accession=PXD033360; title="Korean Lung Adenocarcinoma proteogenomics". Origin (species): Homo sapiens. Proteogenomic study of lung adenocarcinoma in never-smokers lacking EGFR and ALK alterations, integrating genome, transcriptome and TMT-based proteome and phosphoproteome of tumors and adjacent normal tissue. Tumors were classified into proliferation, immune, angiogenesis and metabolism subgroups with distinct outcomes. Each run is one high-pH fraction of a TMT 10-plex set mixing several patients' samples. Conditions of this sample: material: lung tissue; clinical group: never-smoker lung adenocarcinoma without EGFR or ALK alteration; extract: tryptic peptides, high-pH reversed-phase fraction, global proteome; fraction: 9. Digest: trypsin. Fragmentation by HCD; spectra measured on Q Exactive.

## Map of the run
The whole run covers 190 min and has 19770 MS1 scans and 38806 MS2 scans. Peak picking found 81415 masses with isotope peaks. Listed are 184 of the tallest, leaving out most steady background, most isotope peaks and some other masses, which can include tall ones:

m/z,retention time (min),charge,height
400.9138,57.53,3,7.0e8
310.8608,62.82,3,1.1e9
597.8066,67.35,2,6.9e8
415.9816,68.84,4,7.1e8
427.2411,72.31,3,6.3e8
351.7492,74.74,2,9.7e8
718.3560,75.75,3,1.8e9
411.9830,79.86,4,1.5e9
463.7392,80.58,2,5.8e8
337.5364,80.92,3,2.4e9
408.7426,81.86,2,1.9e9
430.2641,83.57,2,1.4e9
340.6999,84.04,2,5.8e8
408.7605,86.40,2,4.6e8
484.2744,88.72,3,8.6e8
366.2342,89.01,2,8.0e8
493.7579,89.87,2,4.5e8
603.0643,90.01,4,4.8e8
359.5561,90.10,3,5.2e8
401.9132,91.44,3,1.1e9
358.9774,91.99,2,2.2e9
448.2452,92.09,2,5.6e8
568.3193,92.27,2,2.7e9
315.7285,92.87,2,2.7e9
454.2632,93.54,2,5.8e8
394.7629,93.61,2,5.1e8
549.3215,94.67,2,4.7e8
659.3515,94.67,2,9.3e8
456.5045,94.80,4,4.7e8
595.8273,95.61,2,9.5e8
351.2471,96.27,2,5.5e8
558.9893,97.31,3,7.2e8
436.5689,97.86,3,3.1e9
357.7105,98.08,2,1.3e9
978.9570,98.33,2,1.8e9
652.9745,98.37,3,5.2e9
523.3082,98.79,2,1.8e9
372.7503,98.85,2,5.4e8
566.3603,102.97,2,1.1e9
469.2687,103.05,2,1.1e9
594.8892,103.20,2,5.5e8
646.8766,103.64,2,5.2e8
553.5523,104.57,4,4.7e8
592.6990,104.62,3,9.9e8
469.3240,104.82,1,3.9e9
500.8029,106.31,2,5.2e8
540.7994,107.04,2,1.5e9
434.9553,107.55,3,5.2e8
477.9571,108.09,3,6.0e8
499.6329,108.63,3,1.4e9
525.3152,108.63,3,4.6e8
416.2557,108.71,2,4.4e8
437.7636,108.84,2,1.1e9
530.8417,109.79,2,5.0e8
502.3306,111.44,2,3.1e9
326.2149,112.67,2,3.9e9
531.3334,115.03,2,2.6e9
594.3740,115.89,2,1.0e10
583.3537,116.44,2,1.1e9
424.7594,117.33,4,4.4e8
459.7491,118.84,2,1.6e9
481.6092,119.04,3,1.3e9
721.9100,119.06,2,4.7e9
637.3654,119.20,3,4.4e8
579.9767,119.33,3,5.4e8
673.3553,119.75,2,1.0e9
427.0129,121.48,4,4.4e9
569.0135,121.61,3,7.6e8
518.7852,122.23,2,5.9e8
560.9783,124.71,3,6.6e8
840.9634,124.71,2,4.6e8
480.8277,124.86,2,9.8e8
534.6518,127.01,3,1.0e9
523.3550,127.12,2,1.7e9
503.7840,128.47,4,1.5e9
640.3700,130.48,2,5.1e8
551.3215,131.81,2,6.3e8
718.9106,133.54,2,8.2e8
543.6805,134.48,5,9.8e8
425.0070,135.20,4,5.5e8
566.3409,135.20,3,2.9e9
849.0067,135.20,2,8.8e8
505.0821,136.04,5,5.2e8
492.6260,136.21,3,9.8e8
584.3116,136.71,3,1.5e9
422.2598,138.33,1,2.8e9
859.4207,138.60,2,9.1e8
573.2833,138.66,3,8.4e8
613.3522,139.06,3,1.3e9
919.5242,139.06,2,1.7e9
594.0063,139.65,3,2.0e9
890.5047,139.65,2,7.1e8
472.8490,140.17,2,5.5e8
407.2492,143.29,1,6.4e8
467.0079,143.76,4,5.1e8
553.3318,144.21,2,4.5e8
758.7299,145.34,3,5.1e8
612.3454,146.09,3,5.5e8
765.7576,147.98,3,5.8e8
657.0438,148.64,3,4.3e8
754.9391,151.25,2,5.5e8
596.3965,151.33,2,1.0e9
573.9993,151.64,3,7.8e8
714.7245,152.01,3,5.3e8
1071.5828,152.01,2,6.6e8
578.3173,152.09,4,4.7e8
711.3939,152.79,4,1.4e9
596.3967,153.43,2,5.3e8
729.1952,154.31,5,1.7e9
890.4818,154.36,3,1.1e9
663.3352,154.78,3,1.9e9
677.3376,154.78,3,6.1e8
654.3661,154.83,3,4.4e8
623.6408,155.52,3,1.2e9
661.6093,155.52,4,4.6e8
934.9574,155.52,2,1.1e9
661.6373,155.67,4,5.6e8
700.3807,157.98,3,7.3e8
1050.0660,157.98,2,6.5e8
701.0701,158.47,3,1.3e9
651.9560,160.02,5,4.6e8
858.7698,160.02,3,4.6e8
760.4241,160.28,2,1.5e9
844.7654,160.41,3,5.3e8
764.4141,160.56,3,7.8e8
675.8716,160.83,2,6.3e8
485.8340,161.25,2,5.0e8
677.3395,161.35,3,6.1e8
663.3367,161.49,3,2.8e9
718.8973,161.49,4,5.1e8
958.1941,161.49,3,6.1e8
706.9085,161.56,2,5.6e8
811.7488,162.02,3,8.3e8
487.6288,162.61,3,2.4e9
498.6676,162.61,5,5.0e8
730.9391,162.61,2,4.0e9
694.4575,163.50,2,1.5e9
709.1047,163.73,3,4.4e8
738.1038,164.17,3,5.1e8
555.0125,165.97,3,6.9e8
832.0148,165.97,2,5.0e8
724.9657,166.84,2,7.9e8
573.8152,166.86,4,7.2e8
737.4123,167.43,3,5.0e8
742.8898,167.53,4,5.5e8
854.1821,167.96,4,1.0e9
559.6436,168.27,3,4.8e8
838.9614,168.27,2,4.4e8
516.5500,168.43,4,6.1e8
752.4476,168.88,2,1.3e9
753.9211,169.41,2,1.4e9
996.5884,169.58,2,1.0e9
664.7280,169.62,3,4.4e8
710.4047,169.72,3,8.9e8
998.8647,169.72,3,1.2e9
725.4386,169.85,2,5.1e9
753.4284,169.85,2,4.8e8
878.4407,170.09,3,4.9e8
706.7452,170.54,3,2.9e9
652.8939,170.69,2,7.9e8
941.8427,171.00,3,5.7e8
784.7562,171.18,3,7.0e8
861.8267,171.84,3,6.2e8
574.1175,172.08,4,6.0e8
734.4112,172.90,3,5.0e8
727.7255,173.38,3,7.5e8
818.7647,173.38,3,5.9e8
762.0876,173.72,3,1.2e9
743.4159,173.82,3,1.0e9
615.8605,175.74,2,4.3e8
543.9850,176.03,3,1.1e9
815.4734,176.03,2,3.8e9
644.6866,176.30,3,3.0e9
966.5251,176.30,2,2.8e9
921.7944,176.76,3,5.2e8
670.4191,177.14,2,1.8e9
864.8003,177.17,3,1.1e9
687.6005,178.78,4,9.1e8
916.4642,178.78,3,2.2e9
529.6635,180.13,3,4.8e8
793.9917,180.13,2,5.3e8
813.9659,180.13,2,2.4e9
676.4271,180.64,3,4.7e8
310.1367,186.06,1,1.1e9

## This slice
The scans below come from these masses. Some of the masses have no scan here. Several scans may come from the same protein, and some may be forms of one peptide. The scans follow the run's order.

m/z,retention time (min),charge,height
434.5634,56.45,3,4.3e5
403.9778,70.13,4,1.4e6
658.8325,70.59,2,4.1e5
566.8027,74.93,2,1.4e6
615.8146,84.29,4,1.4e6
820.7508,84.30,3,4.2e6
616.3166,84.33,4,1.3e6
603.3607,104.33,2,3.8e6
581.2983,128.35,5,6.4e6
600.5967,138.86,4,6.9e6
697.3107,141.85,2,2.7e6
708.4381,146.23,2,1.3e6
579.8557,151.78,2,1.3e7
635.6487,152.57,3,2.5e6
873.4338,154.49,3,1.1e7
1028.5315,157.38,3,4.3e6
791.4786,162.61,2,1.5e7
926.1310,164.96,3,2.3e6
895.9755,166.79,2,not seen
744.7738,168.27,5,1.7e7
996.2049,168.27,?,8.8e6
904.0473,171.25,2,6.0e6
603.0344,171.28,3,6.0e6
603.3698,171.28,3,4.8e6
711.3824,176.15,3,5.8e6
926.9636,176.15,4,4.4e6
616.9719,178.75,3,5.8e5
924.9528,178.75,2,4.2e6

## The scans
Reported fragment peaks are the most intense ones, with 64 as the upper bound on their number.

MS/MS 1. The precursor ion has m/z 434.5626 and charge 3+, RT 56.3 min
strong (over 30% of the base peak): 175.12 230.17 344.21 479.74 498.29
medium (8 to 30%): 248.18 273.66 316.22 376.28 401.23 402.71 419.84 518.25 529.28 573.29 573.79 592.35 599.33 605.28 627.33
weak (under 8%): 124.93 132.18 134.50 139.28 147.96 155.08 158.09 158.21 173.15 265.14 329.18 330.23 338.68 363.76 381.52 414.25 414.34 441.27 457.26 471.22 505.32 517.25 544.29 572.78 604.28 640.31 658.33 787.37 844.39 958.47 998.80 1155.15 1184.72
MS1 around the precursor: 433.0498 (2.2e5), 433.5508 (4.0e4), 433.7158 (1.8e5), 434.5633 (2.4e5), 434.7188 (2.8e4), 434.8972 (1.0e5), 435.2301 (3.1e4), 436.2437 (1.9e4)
Peptide: [TMT6plex]-NPGEEQSRR
Reliability: good
Protein: Corepressor interacting with RBPJ 1 (CIR1, Q86X95)
Peaks accounted for:
175.12	y1
273.66	y4²⁺
958.47	y8
479.74	y8²⁺
344.21	b1
441.27	b2
498.29	b3
627.33	b4
158.09	y1-NH3
401.23	y3-NH3
529.28	y4-NH3
265.14	y4-NH3²⁺
658.33	y5-NH3
329.18	y5-H2O²⁺
787.37	y6-NH3
844.39	y7-NH3
471.22	y8-NH3²⁺
316.22	a1
599.33	a4
155.08	int(PG)
230.17	cleaved tag

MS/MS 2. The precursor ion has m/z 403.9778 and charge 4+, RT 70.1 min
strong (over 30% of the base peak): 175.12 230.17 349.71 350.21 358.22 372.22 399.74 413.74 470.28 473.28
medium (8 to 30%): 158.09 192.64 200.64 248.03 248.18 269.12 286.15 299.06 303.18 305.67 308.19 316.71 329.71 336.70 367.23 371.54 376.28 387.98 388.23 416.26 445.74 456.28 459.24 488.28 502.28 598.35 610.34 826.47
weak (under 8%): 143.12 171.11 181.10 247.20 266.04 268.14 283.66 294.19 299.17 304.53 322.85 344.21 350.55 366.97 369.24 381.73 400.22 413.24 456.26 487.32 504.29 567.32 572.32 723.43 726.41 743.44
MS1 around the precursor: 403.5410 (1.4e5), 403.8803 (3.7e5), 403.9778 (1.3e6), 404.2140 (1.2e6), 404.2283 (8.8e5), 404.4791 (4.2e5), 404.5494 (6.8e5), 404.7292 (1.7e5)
Peptide: [TMT6plex]-RTQQM[Oxidation]LHGLQR
Reliability: firm
Protein: Double-strand-break repair protein rad21 homolog (RAD21, O60216)
Peaks accounted for:
175.12	y1
303.18	y2
416.26	y3
473.28	y4
610.34	y5
305.67	y5²⁺
723.43	y6
487.32	b2
308.19	b3²⁺
743.44	b4
372.22	b4²⁺
445.74	b5²⁺
502.28	b6²⁺
158.09	y1-NH3
286.15	y2-NH3
456.26	y4-NH3
598.35	b3-NH3
726.41	b4-NH3
826.47	b5-CH4SO
387.98	precursor-CH4SO⁴⁺
299.17	int(GLQ)
230.17	cleaved tag
388.23	precursor-CH4SO⁴⁺ iso1

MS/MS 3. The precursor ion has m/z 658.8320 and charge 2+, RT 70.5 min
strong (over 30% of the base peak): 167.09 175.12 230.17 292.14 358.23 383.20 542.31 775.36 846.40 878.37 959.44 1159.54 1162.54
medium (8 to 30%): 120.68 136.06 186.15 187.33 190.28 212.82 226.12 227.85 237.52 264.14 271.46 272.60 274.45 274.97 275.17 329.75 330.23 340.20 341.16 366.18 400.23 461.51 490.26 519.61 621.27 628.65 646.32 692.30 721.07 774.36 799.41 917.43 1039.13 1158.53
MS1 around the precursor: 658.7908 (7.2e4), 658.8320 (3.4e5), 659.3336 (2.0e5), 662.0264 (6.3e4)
Peptide: [TMT6plex]-QC[Carbamidomethyl]GAEAAPQR
Reliability: firm
Protein: Scm-like with four MBT domains protein 1 (SFMBT1, Q9UHJ3)
Peaks accounted for:
175.12	y1
400.23	y3
542.31	y5
799.41	y8
959.44	y9
358.23	b1
646.32	b4
775.36	b5
846.40	b6
917.43	b7
383.20	y3-NH3
330.23	a1
490.26	a2
230.17	cleaved tag

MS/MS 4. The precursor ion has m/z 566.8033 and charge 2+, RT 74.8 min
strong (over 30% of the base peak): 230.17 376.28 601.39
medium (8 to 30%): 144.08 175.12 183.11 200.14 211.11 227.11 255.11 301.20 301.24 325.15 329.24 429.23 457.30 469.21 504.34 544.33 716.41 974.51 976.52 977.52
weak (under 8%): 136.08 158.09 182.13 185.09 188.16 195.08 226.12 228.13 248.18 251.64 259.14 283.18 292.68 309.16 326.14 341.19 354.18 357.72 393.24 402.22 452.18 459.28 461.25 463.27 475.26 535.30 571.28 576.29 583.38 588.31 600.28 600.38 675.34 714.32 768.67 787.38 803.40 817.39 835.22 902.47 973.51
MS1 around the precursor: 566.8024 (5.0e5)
Peptide: unassigned

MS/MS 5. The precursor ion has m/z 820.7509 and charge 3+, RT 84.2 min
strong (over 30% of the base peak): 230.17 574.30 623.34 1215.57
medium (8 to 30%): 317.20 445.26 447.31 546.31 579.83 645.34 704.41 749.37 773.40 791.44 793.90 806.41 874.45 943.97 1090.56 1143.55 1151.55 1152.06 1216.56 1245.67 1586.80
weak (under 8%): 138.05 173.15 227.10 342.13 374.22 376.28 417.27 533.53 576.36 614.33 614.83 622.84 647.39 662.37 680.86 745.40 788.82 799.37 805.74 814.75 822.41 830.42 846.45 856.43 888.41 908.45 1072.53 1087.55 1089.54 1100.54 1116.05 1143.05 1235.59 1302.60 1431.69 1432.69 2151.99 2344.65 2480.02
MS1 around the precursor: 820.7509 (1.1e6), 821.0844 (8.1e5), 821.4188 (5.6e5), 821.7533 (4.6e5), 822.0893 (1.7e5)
Peptide: [TMT6plex]-SGAEAQTPEDSPNRSGAEAK[TMT6plex]
Reliability: firm
Protein: Trans-Golgi network integral membrane protein 2 (TGOLN2, O43493)
Peaks accounted for:
376.28	y1
447.31	y2
576.36	y3
647.39	y4
704.41	y5
791.44	y6
579.83	y9²⁺
1245.67	y10
623.34	y10²⁺
680.86	y11²⁺
1586.80	y13
793.90	y13²⁺
908.45	y15²⁺
943.97	y16²⁺
1072.53	y19²⁺
317.20	b1
374.22	b2
445.26	b3
574.30	b4
645.34	b5
773.40	b6
874.45	b7
1100.54	b9
1215.57	b10
1302.60	b11
614.33	y10-H2O²⁺
614.83	y10-NH3²⁺
856.43	b7-H2O
417.27	a3
546.31	a4
745.40	a6
846.45	a7
814.75	precursor-H2O³⁺
227.10	int(PE)
342.13	int(PED)
230.17	cleaved tag

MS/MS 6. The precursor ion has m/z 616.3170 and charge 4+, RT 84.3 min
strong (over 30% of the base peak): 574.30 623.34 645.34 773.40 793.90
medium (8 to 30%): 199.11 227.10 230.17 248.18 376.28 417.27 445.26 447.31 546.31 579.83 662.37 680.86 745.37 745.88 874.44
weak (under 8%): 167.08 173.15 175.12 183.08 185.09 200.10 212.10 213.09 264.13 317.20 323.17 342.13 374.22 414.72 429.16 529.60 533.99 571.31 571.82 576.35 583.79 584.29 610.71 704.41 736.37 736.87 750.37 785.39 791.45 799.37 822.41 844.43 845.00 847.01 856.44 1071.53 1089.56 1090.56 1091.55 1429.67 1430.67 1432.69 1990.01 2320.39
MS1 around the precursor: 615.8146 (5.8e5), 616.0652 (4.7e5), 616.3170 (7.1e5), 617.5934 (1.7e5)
Peptide: [TMT6plex]-SGAEAQTPEDSPNRSGAEAK[TMT6plex] picked at isotope +2
Reliability: firm
Protein: Trans-Golgi network integral membrane protein 2 (TGOLN2, O43493)
Peaks accounted for:
376.28	y1
447.31	y2
576.35	y3
704.41	y5
791.45	y6
579.83	y9²⁺
623.34	y10²⁺
680.86	y11²⁺
745.37	y12²⁺
793.90	y13²⁺
529.60	y13³⁺
844.43	y14²⁺
317.20	b1
374.22	b2
445.26	b3
574.30	b4
645.34	b5
773.40	b6
874.44	b7
571.31	y9-NH3²⁺
736.37	y12-H2O²⁺
736.87	y12-NH3²⁺
785.39	y13-NH3²⁺
856.44	b7-H2O
417.27	a3
546.31	a4
167.08	int(SP-H2O)
185.09	int(SP)
199.11	int(TP)
200.10	int(AQ)
212.10	int(PN)
227.10	int(PE)
342.13	int(PED)
429.16	int(PEDS)
230.17	cleaved tag
745.88	y12²⁺ iso1

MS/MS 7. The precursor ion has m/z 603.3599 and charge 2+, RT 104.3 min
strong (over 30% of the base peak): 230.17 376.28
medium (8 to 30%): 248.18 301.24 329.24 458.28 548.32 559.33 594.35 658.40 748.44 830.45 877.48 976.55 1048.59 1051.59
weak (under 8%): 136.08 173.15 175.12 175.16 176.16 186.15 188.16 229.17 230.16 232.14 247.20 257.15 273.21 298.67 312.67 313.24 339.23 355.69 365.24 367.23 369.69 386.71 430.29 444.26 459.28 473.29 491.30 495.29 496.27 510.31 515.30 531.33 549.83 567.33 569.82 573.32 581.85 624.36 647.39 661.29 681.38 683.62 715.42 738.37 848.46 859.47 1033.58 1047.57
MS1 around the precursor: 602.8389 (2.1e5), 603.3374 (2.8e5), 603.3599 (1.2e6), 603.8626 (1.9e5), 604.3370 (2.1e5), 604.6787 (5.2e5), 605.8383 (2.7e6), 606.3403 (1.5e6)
Peptide: [TMT6plex]-VETVGDK[TMT6plex]
Reliability: firm
Protein: Guanylate cyclase soluble subunit beta-1 (GUCY1B1, Q02153)
Peaks accounted for:
376.28	y1
491.30	y2
548.32	y3
647.39	y4
748.44	y5
877.48	y6
329.24	b1
458.28	b2
559.33	b3
658.40	b4
715.42	b5
830.45	b6
473.29	y2-H2O
859.47	y6-H2O
301.24	a1
430.29	a2
531.33	a3
594.35	precursor-H2O²⁺
230.17	cleaved tag

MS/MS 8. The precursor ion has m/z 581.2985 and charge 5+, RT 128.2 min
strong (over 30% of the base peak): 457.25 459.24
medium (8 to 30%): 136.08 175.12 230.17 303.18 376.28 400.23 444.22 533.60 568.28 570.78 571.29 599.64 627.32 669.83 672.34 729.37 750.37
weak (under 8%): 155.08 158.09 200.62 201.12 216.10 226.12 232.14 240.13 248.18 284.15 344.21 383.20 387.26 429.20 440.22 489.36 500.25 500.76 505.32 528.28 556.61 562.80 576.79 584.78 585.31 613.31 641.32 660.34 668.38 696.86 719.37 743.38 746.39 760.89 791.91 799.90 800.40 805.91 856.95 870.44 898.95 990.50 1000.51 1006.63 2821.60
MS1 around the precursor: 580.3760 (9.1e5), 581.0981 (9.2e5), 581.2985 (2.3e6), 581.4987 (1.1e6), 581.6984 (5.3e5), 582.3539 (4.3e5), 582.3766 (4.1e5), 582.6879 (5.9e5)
Peptide: [TMT6plex]-NDPGHHIIEDM[Oxidation]WLGVTVASQGPAGR
Reliability: good
Protein: Integrin alpha-3 (ITGA3, P26006)
Peaks accounted for:
175.12	y1
232.14	y2
303.18	y3
400.23	y4
200.62	y4²⁺
457.25	y5
585.31	y6
672.34	y7
743.38	y8
344.21	b1
459.24	b2
613.31	b4
750.37	b5
444.22	b6²⁺
1000.51	b7
500.76	b7²⁺
158.09	y1-NH3
383.20	y4-NH3
440.22	y5-NH3
568.28	y6-NH3
155.08	int(PG)
201.12	int(VT)
216.10	int(SQ)
226.12	int(GPA)
429.20	int(PGHH)
230.17	cleaved tag

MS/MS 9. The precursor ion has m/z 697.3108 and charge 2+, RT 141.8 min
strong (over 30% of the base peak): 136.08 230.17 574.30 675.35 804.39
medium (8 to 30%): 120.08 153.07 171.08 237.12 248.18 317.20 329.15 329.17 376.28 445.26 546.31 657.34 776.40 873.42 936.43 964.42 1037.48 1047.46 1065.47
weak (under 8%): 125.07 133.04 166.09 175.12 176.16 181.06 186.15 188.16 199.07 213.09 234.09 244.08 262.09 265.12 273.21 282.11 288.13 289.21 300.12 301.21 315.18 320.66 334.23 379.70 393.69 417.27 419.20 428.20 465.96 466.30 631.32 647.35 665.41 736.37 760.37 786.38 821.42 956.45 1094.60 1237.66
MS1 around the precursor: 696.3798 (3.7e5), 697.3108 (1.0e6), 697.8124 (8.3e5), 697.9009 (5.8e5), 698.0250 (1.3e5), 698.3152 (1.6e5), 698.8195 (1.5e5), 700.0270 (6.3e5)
Peptide: [TMT6plex]-SQETEC[Carbamidomethyl]TYF
Reliability: firm
Protein: Malate dehydrogenase, mitochondrial (MDH2, P40926)
Peaks accounted for:
166.09	y1
329.15	y2
317.20	b1
445.26	b2
574.30	b3
675.35	b4
804.39	b5
964.42	b6
1065.47	b7
657.34	b4-H2O
786.38	b5-H2O
1047.46	b7-H2O
289.21	a1
417.27	a2
546.31	a3
647.35	a4
776.40	a5
936.43	a6
1037.48	a7
234.09	int(C[Carbamidomethyl]T-CO)
237.12	int(TY-CO)
244.08	int(C[Carbamidomethyl]T-H2O)
262.09	int(C[Carbamidomethyl]T)
265.12	int(TY)
120.08	immonium F
133.04	immonium C(cam)
136.08	immonium Y
230.17	cleaved tag

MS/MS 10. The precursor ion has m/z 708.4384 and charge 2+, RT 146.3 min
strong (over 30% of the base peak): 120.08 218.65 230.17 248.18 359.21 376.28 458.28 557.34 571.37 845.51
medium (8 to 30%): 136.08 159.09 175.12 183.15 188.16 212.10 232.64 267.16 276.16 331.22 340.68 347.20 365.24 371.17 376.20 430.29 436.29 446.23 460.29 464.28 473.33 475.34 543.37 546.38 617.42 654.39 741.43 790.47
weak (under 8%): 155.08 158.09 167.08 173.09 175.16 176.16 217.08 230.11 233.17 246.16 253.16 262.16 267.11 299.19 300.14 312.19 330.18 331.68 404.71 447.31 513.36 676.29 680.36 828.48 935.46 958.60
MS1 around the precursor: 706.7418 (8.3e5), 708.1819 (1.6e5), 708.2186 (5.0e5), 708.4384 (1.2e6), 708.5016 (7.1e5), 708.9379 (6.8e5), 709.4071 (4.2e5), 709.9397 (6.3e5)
Peptide: [TMT6plex]-EVIPMAAVK[TMT6plex]
Reliability: firm
Protein: Bcl-2-like protein 1 (BCL2L1, Q07817)
Peaks accounted for:
376.28	y1
475.34	y2
546.38	y3
617.42	y4
845.51	y6
958.60	y7
359.21	b1
458.28	b2
571.37	b3
828.48	y6-NH3
331.22	a1
430.29	a2
543.37	a3
300.14	int(PMA)
371.17	int(PMAA)
230.17	cleaved tag

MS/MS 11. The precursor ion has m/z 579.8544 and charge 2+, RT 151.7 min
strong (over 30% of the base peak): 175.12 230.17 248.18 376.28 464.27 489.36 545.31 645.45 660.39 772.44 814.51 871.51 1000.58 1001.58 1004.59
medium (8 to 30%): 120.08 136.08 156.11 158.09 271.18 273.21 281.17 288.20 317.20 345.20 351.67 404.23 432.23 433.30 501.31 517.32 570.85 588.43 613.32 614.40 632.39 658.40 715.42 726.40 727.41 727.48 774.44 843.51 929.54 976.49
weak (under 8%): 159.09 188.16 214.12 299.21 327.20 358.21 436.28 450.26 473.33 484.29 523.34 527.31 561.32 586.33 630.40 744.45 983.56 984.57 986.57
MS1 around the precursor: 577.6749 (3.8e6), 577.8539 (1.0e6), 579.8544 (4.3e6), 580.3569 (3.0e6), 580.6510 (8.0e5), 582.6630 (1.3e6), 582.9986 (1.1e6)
Peptide: [TMT6plex]-DSLLGGVLR
Reliability: firm
Protein: Dedicator of cytokinesis protein 8 (DOCK8, Q8NF50)
Peaks accounted for:
175.12	y1
288.20	y2
501.31	y5
614.40	y6
727.48	y7
814.51	y8
345.20	b1
432.23	b2
545.31	b3
658.40	b4
715.42	b5
772.44	b6
871.51	b7
158.09	y1-NH3
271.18	y2-NH3
484.29	y5-NH3
527.31	b3-H2O
317.20	a1
404.23	a2
517.32	a3
630.40	a4
744.45	a6
843.51	a7
570.85	precursor-H2O²⁺
214.12	int(GGV)
327.20	int(LGGV)
230.17	cleaved tag

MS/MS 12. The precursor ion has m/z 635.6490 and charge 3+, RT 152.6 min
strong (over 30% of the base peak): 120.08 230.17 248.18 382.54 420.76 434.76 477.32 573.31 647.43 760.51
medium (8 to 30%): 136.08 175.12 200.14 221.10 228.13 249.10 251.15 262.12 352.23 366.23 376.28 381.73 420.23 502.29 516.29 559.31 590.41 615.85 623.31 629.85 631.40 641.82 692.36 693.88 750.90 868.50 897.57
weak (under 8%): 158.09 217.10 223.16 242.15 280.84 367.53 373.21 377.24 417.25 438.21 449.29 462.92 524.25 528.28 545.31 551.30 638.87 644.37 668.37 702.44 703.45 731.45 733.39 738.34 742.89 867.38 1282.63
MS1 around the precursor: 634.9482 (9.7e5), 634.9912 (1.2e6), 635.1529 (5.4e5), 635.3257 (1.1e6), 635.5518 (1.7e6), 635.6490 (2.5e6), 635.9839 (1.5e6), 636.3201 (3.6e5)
Peptide: [TMT6plex]-RFQETFEDVFSDR
Reliability: good
Protein: Tartrate-resistant acid phosphatase type 5 (ACP5, P13686)
Peaks accounted for:
175.12	y1
524.25	y4
623.31	y5
738.34	y6
867.38	y7
1282.63	b8
641.82	b8²⁺
158.09	y1-NH3
644.37	b3-NH3
120.08	immonium F
230.17	cleaved tag

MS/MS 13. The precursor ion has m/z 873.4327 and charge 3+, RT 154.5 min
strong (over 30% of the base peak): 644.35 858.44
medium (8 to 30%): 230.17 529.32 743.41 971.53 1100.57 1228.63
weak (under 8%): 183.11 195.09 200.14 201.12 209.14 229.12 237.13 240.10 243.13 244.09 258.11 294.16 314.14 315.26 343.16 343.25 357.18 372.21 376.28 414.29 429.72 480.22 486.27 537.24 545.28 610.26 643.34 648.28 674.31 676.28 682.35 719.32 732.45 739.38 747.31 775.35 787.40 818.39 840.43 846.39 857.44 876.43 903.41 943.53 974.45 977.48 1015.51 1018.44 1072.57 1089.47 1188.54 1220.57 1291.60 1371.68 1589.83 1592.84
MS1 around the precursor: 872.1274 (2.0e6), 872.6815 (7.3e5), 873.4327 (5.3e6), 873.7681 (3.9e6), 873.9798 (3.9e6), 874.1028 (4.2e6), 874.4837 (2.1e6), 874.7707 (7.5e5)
Peptide: [TMT6plex]-LADDVDLEQVANETHGHVGADLA
Reliability: firm
Protein: Transitional endoplasmic reticulum ATPase (VCP, P55072)
Peaks accounted for:
682.35	y7
739.38	y8
876.43	y9
977.48	y10
1220.57	y12
1291.60	y13
343.25	b1
414.29	b2
529.32	b3
644.35	b4
743.41	b5
858.44	b6
971.53	b7
1100.57	b8
1228.63	b9
840.43	b6-H2O
315.26	a1
943.53	a7
1072.57	a8
195.09	int(HG)
201.12	int(DL-CO)
209.14	int(HV-CO)
229.12	int(DL)
237.13	int(HV)
240.10	int(EQ-H2O)
243.13	int(LE)
244.09	int(NE)
258.11	int(EQ)
294.16	int(GHV)
343.16	int(VGAD)
357.18	int(EQV)
230.17	cleaved tag

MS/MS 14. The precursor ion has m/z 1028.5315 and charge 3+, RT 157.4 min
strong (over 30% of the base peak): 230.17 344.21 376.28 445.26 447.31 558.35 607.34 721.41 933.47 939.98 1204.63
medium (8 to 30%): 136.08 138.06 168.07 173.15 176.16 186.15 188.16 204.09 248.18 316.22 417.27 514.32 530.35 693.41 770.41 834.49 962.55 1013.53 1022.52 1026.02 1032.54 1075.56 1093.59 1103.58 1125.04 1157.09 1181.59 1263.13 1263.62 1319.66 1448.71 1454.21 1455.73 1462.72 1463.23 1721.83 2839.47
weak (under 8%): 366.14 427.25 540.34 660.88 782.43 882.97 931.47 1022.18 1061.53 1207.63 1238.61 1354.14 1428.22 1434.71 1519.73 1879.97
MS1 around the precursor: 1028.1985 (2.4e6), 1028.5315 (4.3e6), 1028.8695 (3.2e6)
Peptide: unknown

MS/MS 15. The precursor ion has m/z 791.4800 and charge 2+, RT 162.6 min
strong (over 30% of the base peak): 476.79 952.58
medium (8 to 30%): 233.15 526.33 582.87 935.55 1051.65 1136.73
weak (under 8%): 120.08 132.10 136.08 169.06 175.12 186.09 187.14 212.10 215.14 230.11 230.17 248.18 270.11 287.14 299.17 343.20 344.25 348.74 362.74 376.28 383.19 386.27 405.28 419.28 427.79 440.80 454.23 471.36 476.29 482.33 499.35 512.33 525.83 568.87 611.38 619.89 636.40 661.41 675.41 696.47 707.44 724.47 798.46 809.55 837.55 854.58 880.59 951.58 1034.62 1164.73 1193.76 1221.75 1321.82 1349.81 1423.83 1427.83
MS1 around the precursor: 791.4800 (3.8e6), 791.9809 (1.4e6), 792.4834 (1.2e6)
Peptide: [TMT6plex]-RLPGAIDVIGQTI
Reliability: firm
Protein: Pre-mRNA 3'-end-processing factor FIP1 (FIP1L1, Q6UN15)
Peaks accounted for:
132.10	y1
233.15	y2
386.27	b1
499.35	b2
724.47	b5
837.55	b6
419.28	b6²⁺
952.58	b7
476.79	b7²⁺
1051.65	b8
526.33	b8²⁺
1164.73	b9
582.87	b9²⁺
1221.75	b10
611.38	b10²⁺
1349.81	b11
675.41	b11²⁺
215.14	y2-H2O
343.20	y3-H2O
482.33	b2-NH3
636.40	b4-NH3
707.44	b5-NH3
935.55	b7-NH3
1034.62	b8-NH3
471.36	a2
696.47	a5
809.55	a6
1136.73	a9
1193.76	a10
1321.82	a11
186.09	int(GQ)
212.10	int(QT-H2O)
230.11	int(QT)
287.14	int(GQT)
299.17	int(IGQ)
454.23	int(PGAID)
230.17	cleaved tag

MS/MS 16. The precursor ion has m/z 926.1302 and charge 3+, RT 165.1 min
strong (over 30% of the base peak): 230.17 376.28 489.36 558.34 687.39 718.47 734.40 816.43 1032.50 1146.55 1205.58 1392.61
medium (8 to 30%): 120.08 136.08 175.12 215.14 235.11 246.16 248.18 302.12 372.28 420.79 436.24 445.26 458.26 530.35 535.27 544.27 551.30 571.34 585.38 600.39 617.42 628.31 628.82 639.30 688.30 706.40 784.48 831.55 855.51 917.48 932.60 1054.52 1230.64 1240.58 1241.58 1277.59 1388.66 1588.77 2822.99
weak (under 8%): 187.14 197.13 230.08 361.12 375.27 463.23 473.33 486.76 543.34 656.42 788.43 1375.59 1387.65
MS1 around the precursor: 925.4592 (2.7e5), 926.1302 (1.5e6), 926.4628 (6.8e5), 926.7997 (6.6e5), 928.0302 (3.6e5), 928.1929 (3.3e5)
Peptide: [TMT6plex]-SQIEETDNMDFSSMTLTQIK[TMT6plex]
Reliability: firm
Protein: Huntingtin-interacting protein 1 (HIP1, O00291)
Peaks accounted for:
376.28	y1
489.36	y2
617.42	y3
718.47	y4
831.55	y5
932.60	y6
445.26	b2
558.34	b3
687.39	b4
816.43	b5
917.48	b6
1032.50	b7
1146.55	b8
1277.59	b9
1392.61	b10
600.39	y3-NH3
1375.59	b10-NH3
530.35	a3
788.43	a5
187.14	int(TL-CO)
197.13	int(TL-H2O)
215.14	int(TL)
230.08	int(DN)
235.11	int(FS)
361.12	int(DNM)
120.08	immonium F
230.17	cleaved tag

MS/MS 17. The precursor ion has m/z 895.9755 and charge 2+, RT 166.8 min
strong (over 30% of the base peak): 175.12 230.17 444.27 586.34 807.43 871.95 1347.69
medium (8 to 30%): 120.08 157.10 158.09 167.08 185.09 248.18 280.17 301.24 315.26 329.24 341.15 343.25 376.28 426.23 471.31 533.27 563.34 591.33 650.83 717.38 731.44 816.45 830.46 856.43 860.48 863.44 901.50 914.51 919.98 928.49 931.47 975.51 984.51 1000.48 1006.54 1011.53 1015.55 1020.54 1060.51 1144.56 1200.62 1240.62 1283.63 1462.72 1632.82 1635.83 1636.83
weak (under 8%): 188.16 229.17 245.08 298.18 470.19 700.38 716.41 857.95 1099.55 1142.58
Peptide: [TMT6plex]-VDFPQDQ[Deamidated]LTALTGR
Reliability: firm
Protein: Malate dehydrogenase, mitochondrial (MDH2, P40926)
Peaks accounted for:
175.12	y1
731.44	y7
860.48	y8
975.51	y9
1200.62	y11
1347.69	y12
1462.72	y13
329.24	b1
444.27	b2
591.33	b3
816.45	b5
931.47	b6
1060.51	b7
158.09	y1-NH3
301.24	a1
563.34	a3
341.15	int(PQD)
470.19	int(PQDQ[Deamidated])
120.08	immonium F
230.17	cleaved tag

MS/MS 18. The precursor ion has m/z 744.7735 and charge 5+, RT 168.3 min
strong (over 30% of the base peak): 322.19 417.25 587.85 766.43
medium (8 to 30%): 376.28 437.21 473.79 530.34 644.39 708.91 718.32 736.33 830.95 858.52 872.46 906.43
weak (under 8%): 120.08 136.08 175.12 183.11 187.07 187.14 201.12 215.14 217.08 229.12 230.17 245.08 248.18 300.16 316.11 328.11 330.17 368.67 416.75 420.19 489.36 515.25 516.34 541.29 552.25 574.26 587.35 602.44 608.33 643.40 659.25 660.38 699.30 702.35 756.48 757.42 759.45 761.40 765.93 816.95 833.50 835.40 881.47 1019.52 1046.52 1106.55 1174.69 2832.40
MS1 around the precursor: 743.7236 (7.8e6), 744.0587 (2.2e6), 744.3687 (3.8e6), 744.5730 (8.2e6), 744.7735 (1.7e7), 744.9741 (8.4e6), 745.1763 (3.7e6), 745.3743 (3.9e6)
Peptide: [TMT6plex]-K[TMT6plex]MDLIDLEDETIDAEVM[Oxidation]NSLAVTM[Oxidation]DDFR
Reliability: good
Protein: Transitional endoplasmic reticulum ATPase (VCP, P55072)
Peaks accounted for:
175.12	y1
322.19	y2
437.21	y3
552.25	y4
833.50	b3
417.25	b3²⁺
473.79	b4²⁺
530.34	b5²⁺
1174.69	b6
587.85	b6²⁺
644.39	b7²⁺
708.91	b8²⁺
766.43	b9²⁺
830.95	b10²⁺
881.47	b11²⁺
420.19	y3-NH3
736.33	y6-CH4SO
835.40	y7-CH4SO
906.43	y8-CH4SO
1019.52	y9-CH4SO
1106.55	y10-CH4SO
757.42	b9-H2O²⁺
872.46	b11-H2O²⁺
183.11	int(SL-H2O)
187.07	int(DA)
187.14	int(TI-CO)
201.12	int(SL)
215.14	int(TI)
217.08	int(ED-CO)
229.12	int(DL)
245.08	int(ED)
300.16	int(IDA)
316.11	int(DAE)
330.17	int(TID)
120.08	immonium F
230.17	cleaved tag

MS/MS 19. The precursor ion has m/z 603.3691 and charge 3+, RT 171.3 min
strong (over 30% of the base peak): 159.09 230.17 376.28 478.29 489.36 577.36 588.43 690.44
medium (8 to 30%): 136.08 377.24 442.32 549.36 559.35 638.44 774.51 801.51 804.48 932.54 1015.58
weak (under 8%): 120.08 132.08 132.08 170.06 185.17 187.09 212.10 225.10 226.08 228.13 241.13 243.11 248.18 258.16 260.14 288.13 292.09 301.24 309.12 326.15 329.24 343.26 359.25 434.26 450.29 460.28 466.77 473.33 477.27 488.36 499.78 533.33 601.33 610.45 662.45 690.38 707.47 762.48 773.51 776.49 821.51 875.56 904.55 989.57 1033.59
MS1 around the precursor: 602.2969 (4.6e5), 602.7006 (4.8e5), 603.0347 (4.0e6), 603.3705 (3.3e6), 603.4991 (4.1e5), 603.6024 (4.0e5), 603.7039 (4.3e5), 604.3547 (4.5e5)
Peptide: [TMT6plex]-FTVLNQTWVLK[TMT6plex] picked at isotope +1
Reliability: firm
Protein: Zinc finger TRAF-type-containing protein 1 (ZFTRAF1, P0DTL6)
Peaks accounted for:
376.28	y1
489.36	y2
588.43	y3
774.51	y4
875.56	y5
377.24	b1
478.29	b2
577.36	b3
690.44	b4
804.48	b5
932.54	b6
1033.59	b7
359.25	y1-NH3
460.28	b2-H2O
559.35	b3-H2O
1015.58	b7-H2O
450.29	a2
549.36	a3
662.45	a4
776.49	a5
904.55	a6
228.13	int(LN)
243.11	int(NQ)
260.14	int(TW-CO)
288.13	int(TW)
120.08	immonium F
159.09	immonium W
230.17	cleaved tag

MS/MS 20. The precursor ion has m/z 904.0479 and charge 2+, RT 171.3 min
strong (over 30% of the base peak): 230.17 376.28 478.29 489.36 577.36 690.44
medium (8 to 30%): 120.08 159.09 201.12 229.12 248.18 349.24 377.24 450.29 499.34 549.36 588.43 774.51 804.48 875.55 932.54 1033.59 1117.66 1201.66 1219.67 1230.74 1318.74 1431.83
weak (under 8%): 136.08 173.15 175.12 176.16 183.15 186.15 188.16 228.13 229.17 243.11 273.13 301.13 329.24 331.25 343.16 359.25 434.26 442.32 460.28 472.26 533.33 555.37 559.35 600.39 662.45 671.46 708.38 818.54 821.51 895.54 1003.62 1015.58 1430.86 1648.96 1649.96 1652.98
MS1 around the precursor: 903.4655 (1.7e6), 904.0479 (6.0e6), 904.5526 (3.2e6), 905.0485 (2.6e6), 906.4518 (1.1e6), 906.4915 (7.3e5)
Peptide: [TMT6plex]-FTVLNQTWVLK[TMT6plex]
Reliability: firm
Protein: Zinc finger TRAF-type-containing protein 1 (ZFTRAF1, P0DTL6)
Peaks accounted for:
376.28	y1
489.36	y2
588.43	y3
774.51	y4
875.55	y5
1003.62	y6
1117.66	y7
1230.74	y8
1430.86	y10
377.24	b1
478.29	b2
577.36	b3
690.44	b4
804.48	b5
932.54	b6
1033.59	b7
1219.67	b8
1318.74	b9
1431.83	b10
359.25	y1-NH3
460.28	b2-H2O
559.35	b3-H2O
1015.58	b7-H2O
1201.66	b8-H2O
349.24	a1
450.29	a2
549.36	a3
662.45	a4
895.54	precursor-NH3²⁺
201.12	int(TV)
228.13	int(LN)
243.11	int(NQ)
120.08	immonium F
159.09	immonium W
230.17	cleaved tag

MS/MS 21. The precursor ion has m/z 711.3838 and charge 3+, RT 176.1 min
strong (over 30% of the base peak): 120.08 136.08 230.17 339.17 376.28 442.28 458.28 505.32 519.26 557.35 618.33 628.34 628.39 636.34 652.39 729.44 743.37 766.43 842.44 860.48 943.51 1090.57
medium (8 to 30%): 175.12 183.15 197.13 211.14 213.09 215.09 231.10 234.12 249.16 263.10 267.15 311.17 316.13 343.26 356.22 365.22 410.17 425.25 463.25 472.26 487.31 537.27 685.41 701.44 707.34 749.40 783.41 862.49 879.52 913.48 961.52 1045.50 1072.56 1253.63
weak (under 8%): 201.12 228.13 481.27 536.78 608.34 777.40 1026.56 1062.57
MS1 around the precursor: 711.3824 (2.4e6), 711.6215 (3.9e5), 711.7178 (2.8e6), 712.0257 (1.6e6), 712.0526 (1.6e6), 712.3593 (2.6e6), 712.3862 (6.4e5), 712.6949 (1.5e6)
Peptide: [TMT6plex]-LDVATMTEYLNFEK[TMT6plex]
Reliability: firm
Protein: Epithelial splicing regulatory protein 1 (ESRP1, Q6NXG1)
Peaks accounted for:
376.28	y1
505.32	y2
652.39	y3
766.43	y4
879.52	y5
343.26	b1
458.28	b2
557.35	b3
628.39	b4
729.44	b5
860.48	b6
961.52	b7
1090.57	b8
1253.63	b9
487.31	y2-H2O
749.40	y4-NH3
862.49	y5-NH3
943.51	b7-H2O
1072.56	b8-H2O
701.44	a5
1062.57	a8
213.09	int(TE-H2O)
228.13	int(LN)
231.10	int(TE)
120.08	immonium F
136.08	immonium Y
230.17	cleaved tag

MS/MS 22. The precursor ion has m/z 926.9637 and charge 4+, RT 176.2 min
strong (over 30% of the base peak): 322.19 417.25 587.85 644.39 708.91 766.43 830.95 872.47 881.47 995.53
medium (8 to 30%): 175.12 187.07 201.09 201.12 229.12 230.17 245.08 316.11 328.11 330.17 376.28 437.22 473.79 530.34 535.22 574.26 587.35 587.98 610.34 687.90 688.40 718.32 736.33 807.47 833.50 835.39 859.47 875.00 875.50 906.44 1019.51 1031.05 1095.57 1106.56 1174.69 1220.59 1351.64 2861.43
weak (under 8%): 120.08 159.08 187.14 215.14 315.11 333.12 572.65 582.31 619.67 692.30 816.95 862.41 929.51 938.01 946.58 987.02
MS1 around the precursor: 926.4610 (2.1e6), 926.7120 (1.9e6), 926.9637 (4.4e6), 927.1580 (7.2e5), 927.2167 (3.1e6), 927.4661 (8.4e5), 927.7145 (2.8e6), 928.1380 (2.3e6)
Peptide: [TMT6plex]-K[TMT6plex]MDLIDLEDETIDAEVM[Oxidation]NSLAVTMDDFR picked at isotope +1
Reliability: fair
Lower-ranked matches: [TMT6plex]-K[TMT6plex]MDLIDLEDETIDAEVMNSLAVTM[Oxidation]DDFR picked at isotope +1 [speculative]
Protein: Transitional endoplasmic reticulum ATPase (VCP, P55072)
Peaks accounted for, taking the likeliest candidate:
175.12	y1
322.19	y2
437.22	y3
833.50	b3
417.25	b3²⁺
946.58	b4
473.79	b4²⁺
530.34	b5²⁺
1174.69	b6
587.85	b6²⁺
644.39	b7²⁺
708.91	b8²⁺
766.43	b9²⁺
830.95	b10²⁺
881.47	b11²⁺
938.01	b12²⁺
995.53	b13²⁺
1031.05	b14²⁺
1095.57	b15²⁺
535.22	y4-NH3
1351.64	y12-CH4SO
872.47	b11-H2O²⁺
929.51	b12-NH3²⁺
987.02	b13-NH3²⁺
159.08	int(DA-CO)
187.07	int(DA)
187.14	int(TI-CO)
201.09	int(AE)
201.12	int(SL)
215.14	int(TI)
229.12	int(DL)
245.08	int(ED)
316.11	int(DAE)
330.17	int(TID)
120.08	immonium F
230.17	cleaved tag

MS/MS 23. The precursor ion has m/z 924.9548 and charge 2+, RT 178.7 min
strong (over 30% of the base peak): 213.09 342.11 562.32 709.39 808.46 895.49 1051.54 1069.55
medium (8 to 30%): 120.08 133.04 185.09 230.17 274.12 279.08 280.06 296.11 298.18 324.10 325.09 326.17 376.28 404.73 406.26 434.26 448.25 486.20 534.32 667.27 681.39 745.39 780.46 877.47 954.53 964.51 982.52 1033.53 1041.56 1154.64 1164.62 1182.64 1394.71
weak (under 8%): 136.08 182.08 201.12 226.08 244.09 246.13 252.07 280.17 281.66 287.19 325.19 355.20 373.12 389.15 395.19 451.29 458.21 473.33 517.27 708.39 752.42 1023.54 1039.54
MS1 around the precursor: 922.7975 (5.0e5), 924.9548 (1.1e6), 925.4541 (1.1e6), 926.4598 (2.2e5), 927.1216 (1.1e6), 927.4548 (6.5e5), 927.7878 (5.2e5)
Peptide: [TMT6plex]-GFQFVSSSLPDIC[Carbamidomethyl]Y
Reliability: firm
Protein: CCHC-type zinc finger nucleic acid binding protein (CNBP, P62633)
Peaks accounted for:
182.08	y1
342.11	y2
667.27	y5
287.19	b1
434.26	b2
562.32	b3
709.39	b4
808.46	b5
895.49	b6
982.52	b7
1069.55	b8
1182.64	b9
1394.71	b11
324.10	y2-H2O
877.47	b6-H2O
964.51	b7-H2O
1051.54	b8-H2O
1164.62	b9-H2O
406.26	a2
534.32	a3
681.39	a4
780.46	a5
954.53	a7
1041.56	a8
1154.64	a9
185.09	int(PD-CO)
201.12	int(SL)
213.09	int(PD)
246.13	int(IC[Carbamidomethyl]-CO)
274.12	int(IC[Carbamidomethyl])
280.17	int(SLP-H2O)
298.18	int(SLP)
326.17	int(LPD)
389.15	int(DIC[Carbamidomethyl])
486.20	int(PDIC[Carbamidomethyl])
120.08	immonium F
133.04	immonium C(cam)
136.08	immonium Y
230.17	cleaved tag

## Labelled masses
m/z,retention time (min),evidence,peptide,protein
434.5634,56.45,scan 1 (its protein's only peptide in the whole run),[TMT6plex]-NPGEEQSRR,CIR1 (rests on one peptide)
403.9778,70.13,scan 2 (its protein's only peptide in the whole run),[TMT6plex]-RTQQM[Oxidation]LHGLQR,RAD21 (rests on one peptide)
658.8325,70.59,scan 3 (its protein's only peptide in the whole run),[TMT6plex]-QC[Carbamidomethyl]GAEAAPQR,SFMBT1 (rests on one peptide)
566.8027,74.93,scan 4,not assigned,-
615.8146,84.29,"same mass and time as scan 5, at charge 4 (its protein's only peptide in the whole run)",[TMT6plex]-SGAEAQTPEDSPNRSGAEAK[TMT6plex],TGOLN2 (rests on one peptide)
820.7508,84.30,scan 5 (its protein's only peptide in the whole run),[TMT6plex]-SGAEAQTPEDSPNRSGAEAK[TMT6plex],TGOLN2 (rests on one peptide)
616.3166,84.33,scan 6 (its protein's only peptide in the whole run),[TMT6plex]-SGAEAQTPEDSPNRSGAEAK[TMT6plex] picked at isotope +2,TGOLN2 (rests on one peptide)
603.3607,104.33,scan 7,[TMT6plex]-VETVGDK[TMT6plex],GUCY1B1
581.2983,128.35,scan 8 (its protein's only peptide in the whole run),[TMT6plex]-NDPGHHIIEDM[Oxidation]WLGVTVASQGPAGR,ITGA3 (rests on one peptide)
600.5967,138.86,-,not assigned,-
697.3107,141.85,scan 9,[TMT6plex]-SQETEC[Carbamidomethyl]TYF,MDH2
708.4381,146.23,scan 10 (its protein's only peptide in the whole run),[TMT6plex]-EVIPMAAVK[TMT6plex],BCL2L1 (rests on one peptide)
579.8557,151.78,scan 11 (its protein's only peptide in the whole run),[TMT6plex]-DSLLGGVLR,DOCK8 (rests on one peptide)
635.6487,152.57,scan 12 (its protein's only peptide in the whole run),[TMT6plex]-RFQETFEDVFSDR,ACP5 (rests on one peptide)
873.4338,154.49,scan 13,[TMT6plex]-LADDVDLEQVANETHGHVGADLA,VCP
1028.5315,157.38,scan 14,not assigned,-
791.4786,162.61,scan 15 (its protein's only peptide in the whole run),[TMT6plex]-RLPGAIDVIGQTI,FIP1L1 (rests on one peptide)
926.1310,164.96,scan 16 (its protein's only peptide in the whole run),[TMT6plex]-SQIEETDNMDFSSMTLTQIK[TMT6plex],HIP1 (rests on one peptide)
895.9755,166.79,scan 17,[TMT6plex]-VDFPQDQ[Deamidated]LTALTGR,MDH2
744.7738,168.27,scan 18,[TMT6plex]-K[TMT6plex]MDLIDLEDETIDAEVM[Oxidation]NSLAVTM[Oxidation]DDFR,VCP
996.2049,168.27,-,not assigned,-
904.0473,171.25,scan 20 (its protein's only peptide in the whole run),[TMT6plex]-FTVLNQTWVLK[TMT6plex],ZFTRAF1 (rests on one peptide)
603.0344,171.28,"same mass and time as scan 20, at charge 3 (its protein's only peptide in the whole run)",[TMT6plex]-FTVLNQTWVLK[TMT6plex],ZFTRAF1 (rests on one peptide)
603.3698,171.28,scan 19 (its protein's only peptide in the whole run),[TMT6plex]-FTVLNQTWVLK[TMT6plex] picked at isotope +1,ZFTRAF1 (rests on one peptide)
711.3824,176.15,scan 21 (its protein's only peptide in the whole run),[TMT6plex]-LDVATMTEYLNFEK[TMT6plex],ESRP1 (rests on one peptide)
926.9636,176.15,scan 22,[TMT6plex]-K[TMT6plex]MDLIDLEDETIDAEVM[Oxidation]NSLAVTMDDFR picked at isotope +1 (site uncertain),VCP
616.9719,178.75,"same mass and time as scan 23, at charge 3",[TMT6plex]-GFQFVSSSLPDIC[Carbamidomethyl]Y,CNBP
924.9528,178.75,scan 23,[TMT6plex]-GFQFVSSSLPDIC[Carbamidomethyl]Y,CNBP

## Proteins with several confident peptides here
- Scans 9 and 17: 2 peptides of Malate dehydrogenase, mitochondrial (MDH2, P40926). These scans cover residues 216-229 and 280-288 of its 338 residues.
- Scans 13, 18 and 22: 2 peptides of Transitional endoplasmic reticulum ATPase (VCP, P55072). These scans cover residues 390-412 and 426-453 of its 806 residues.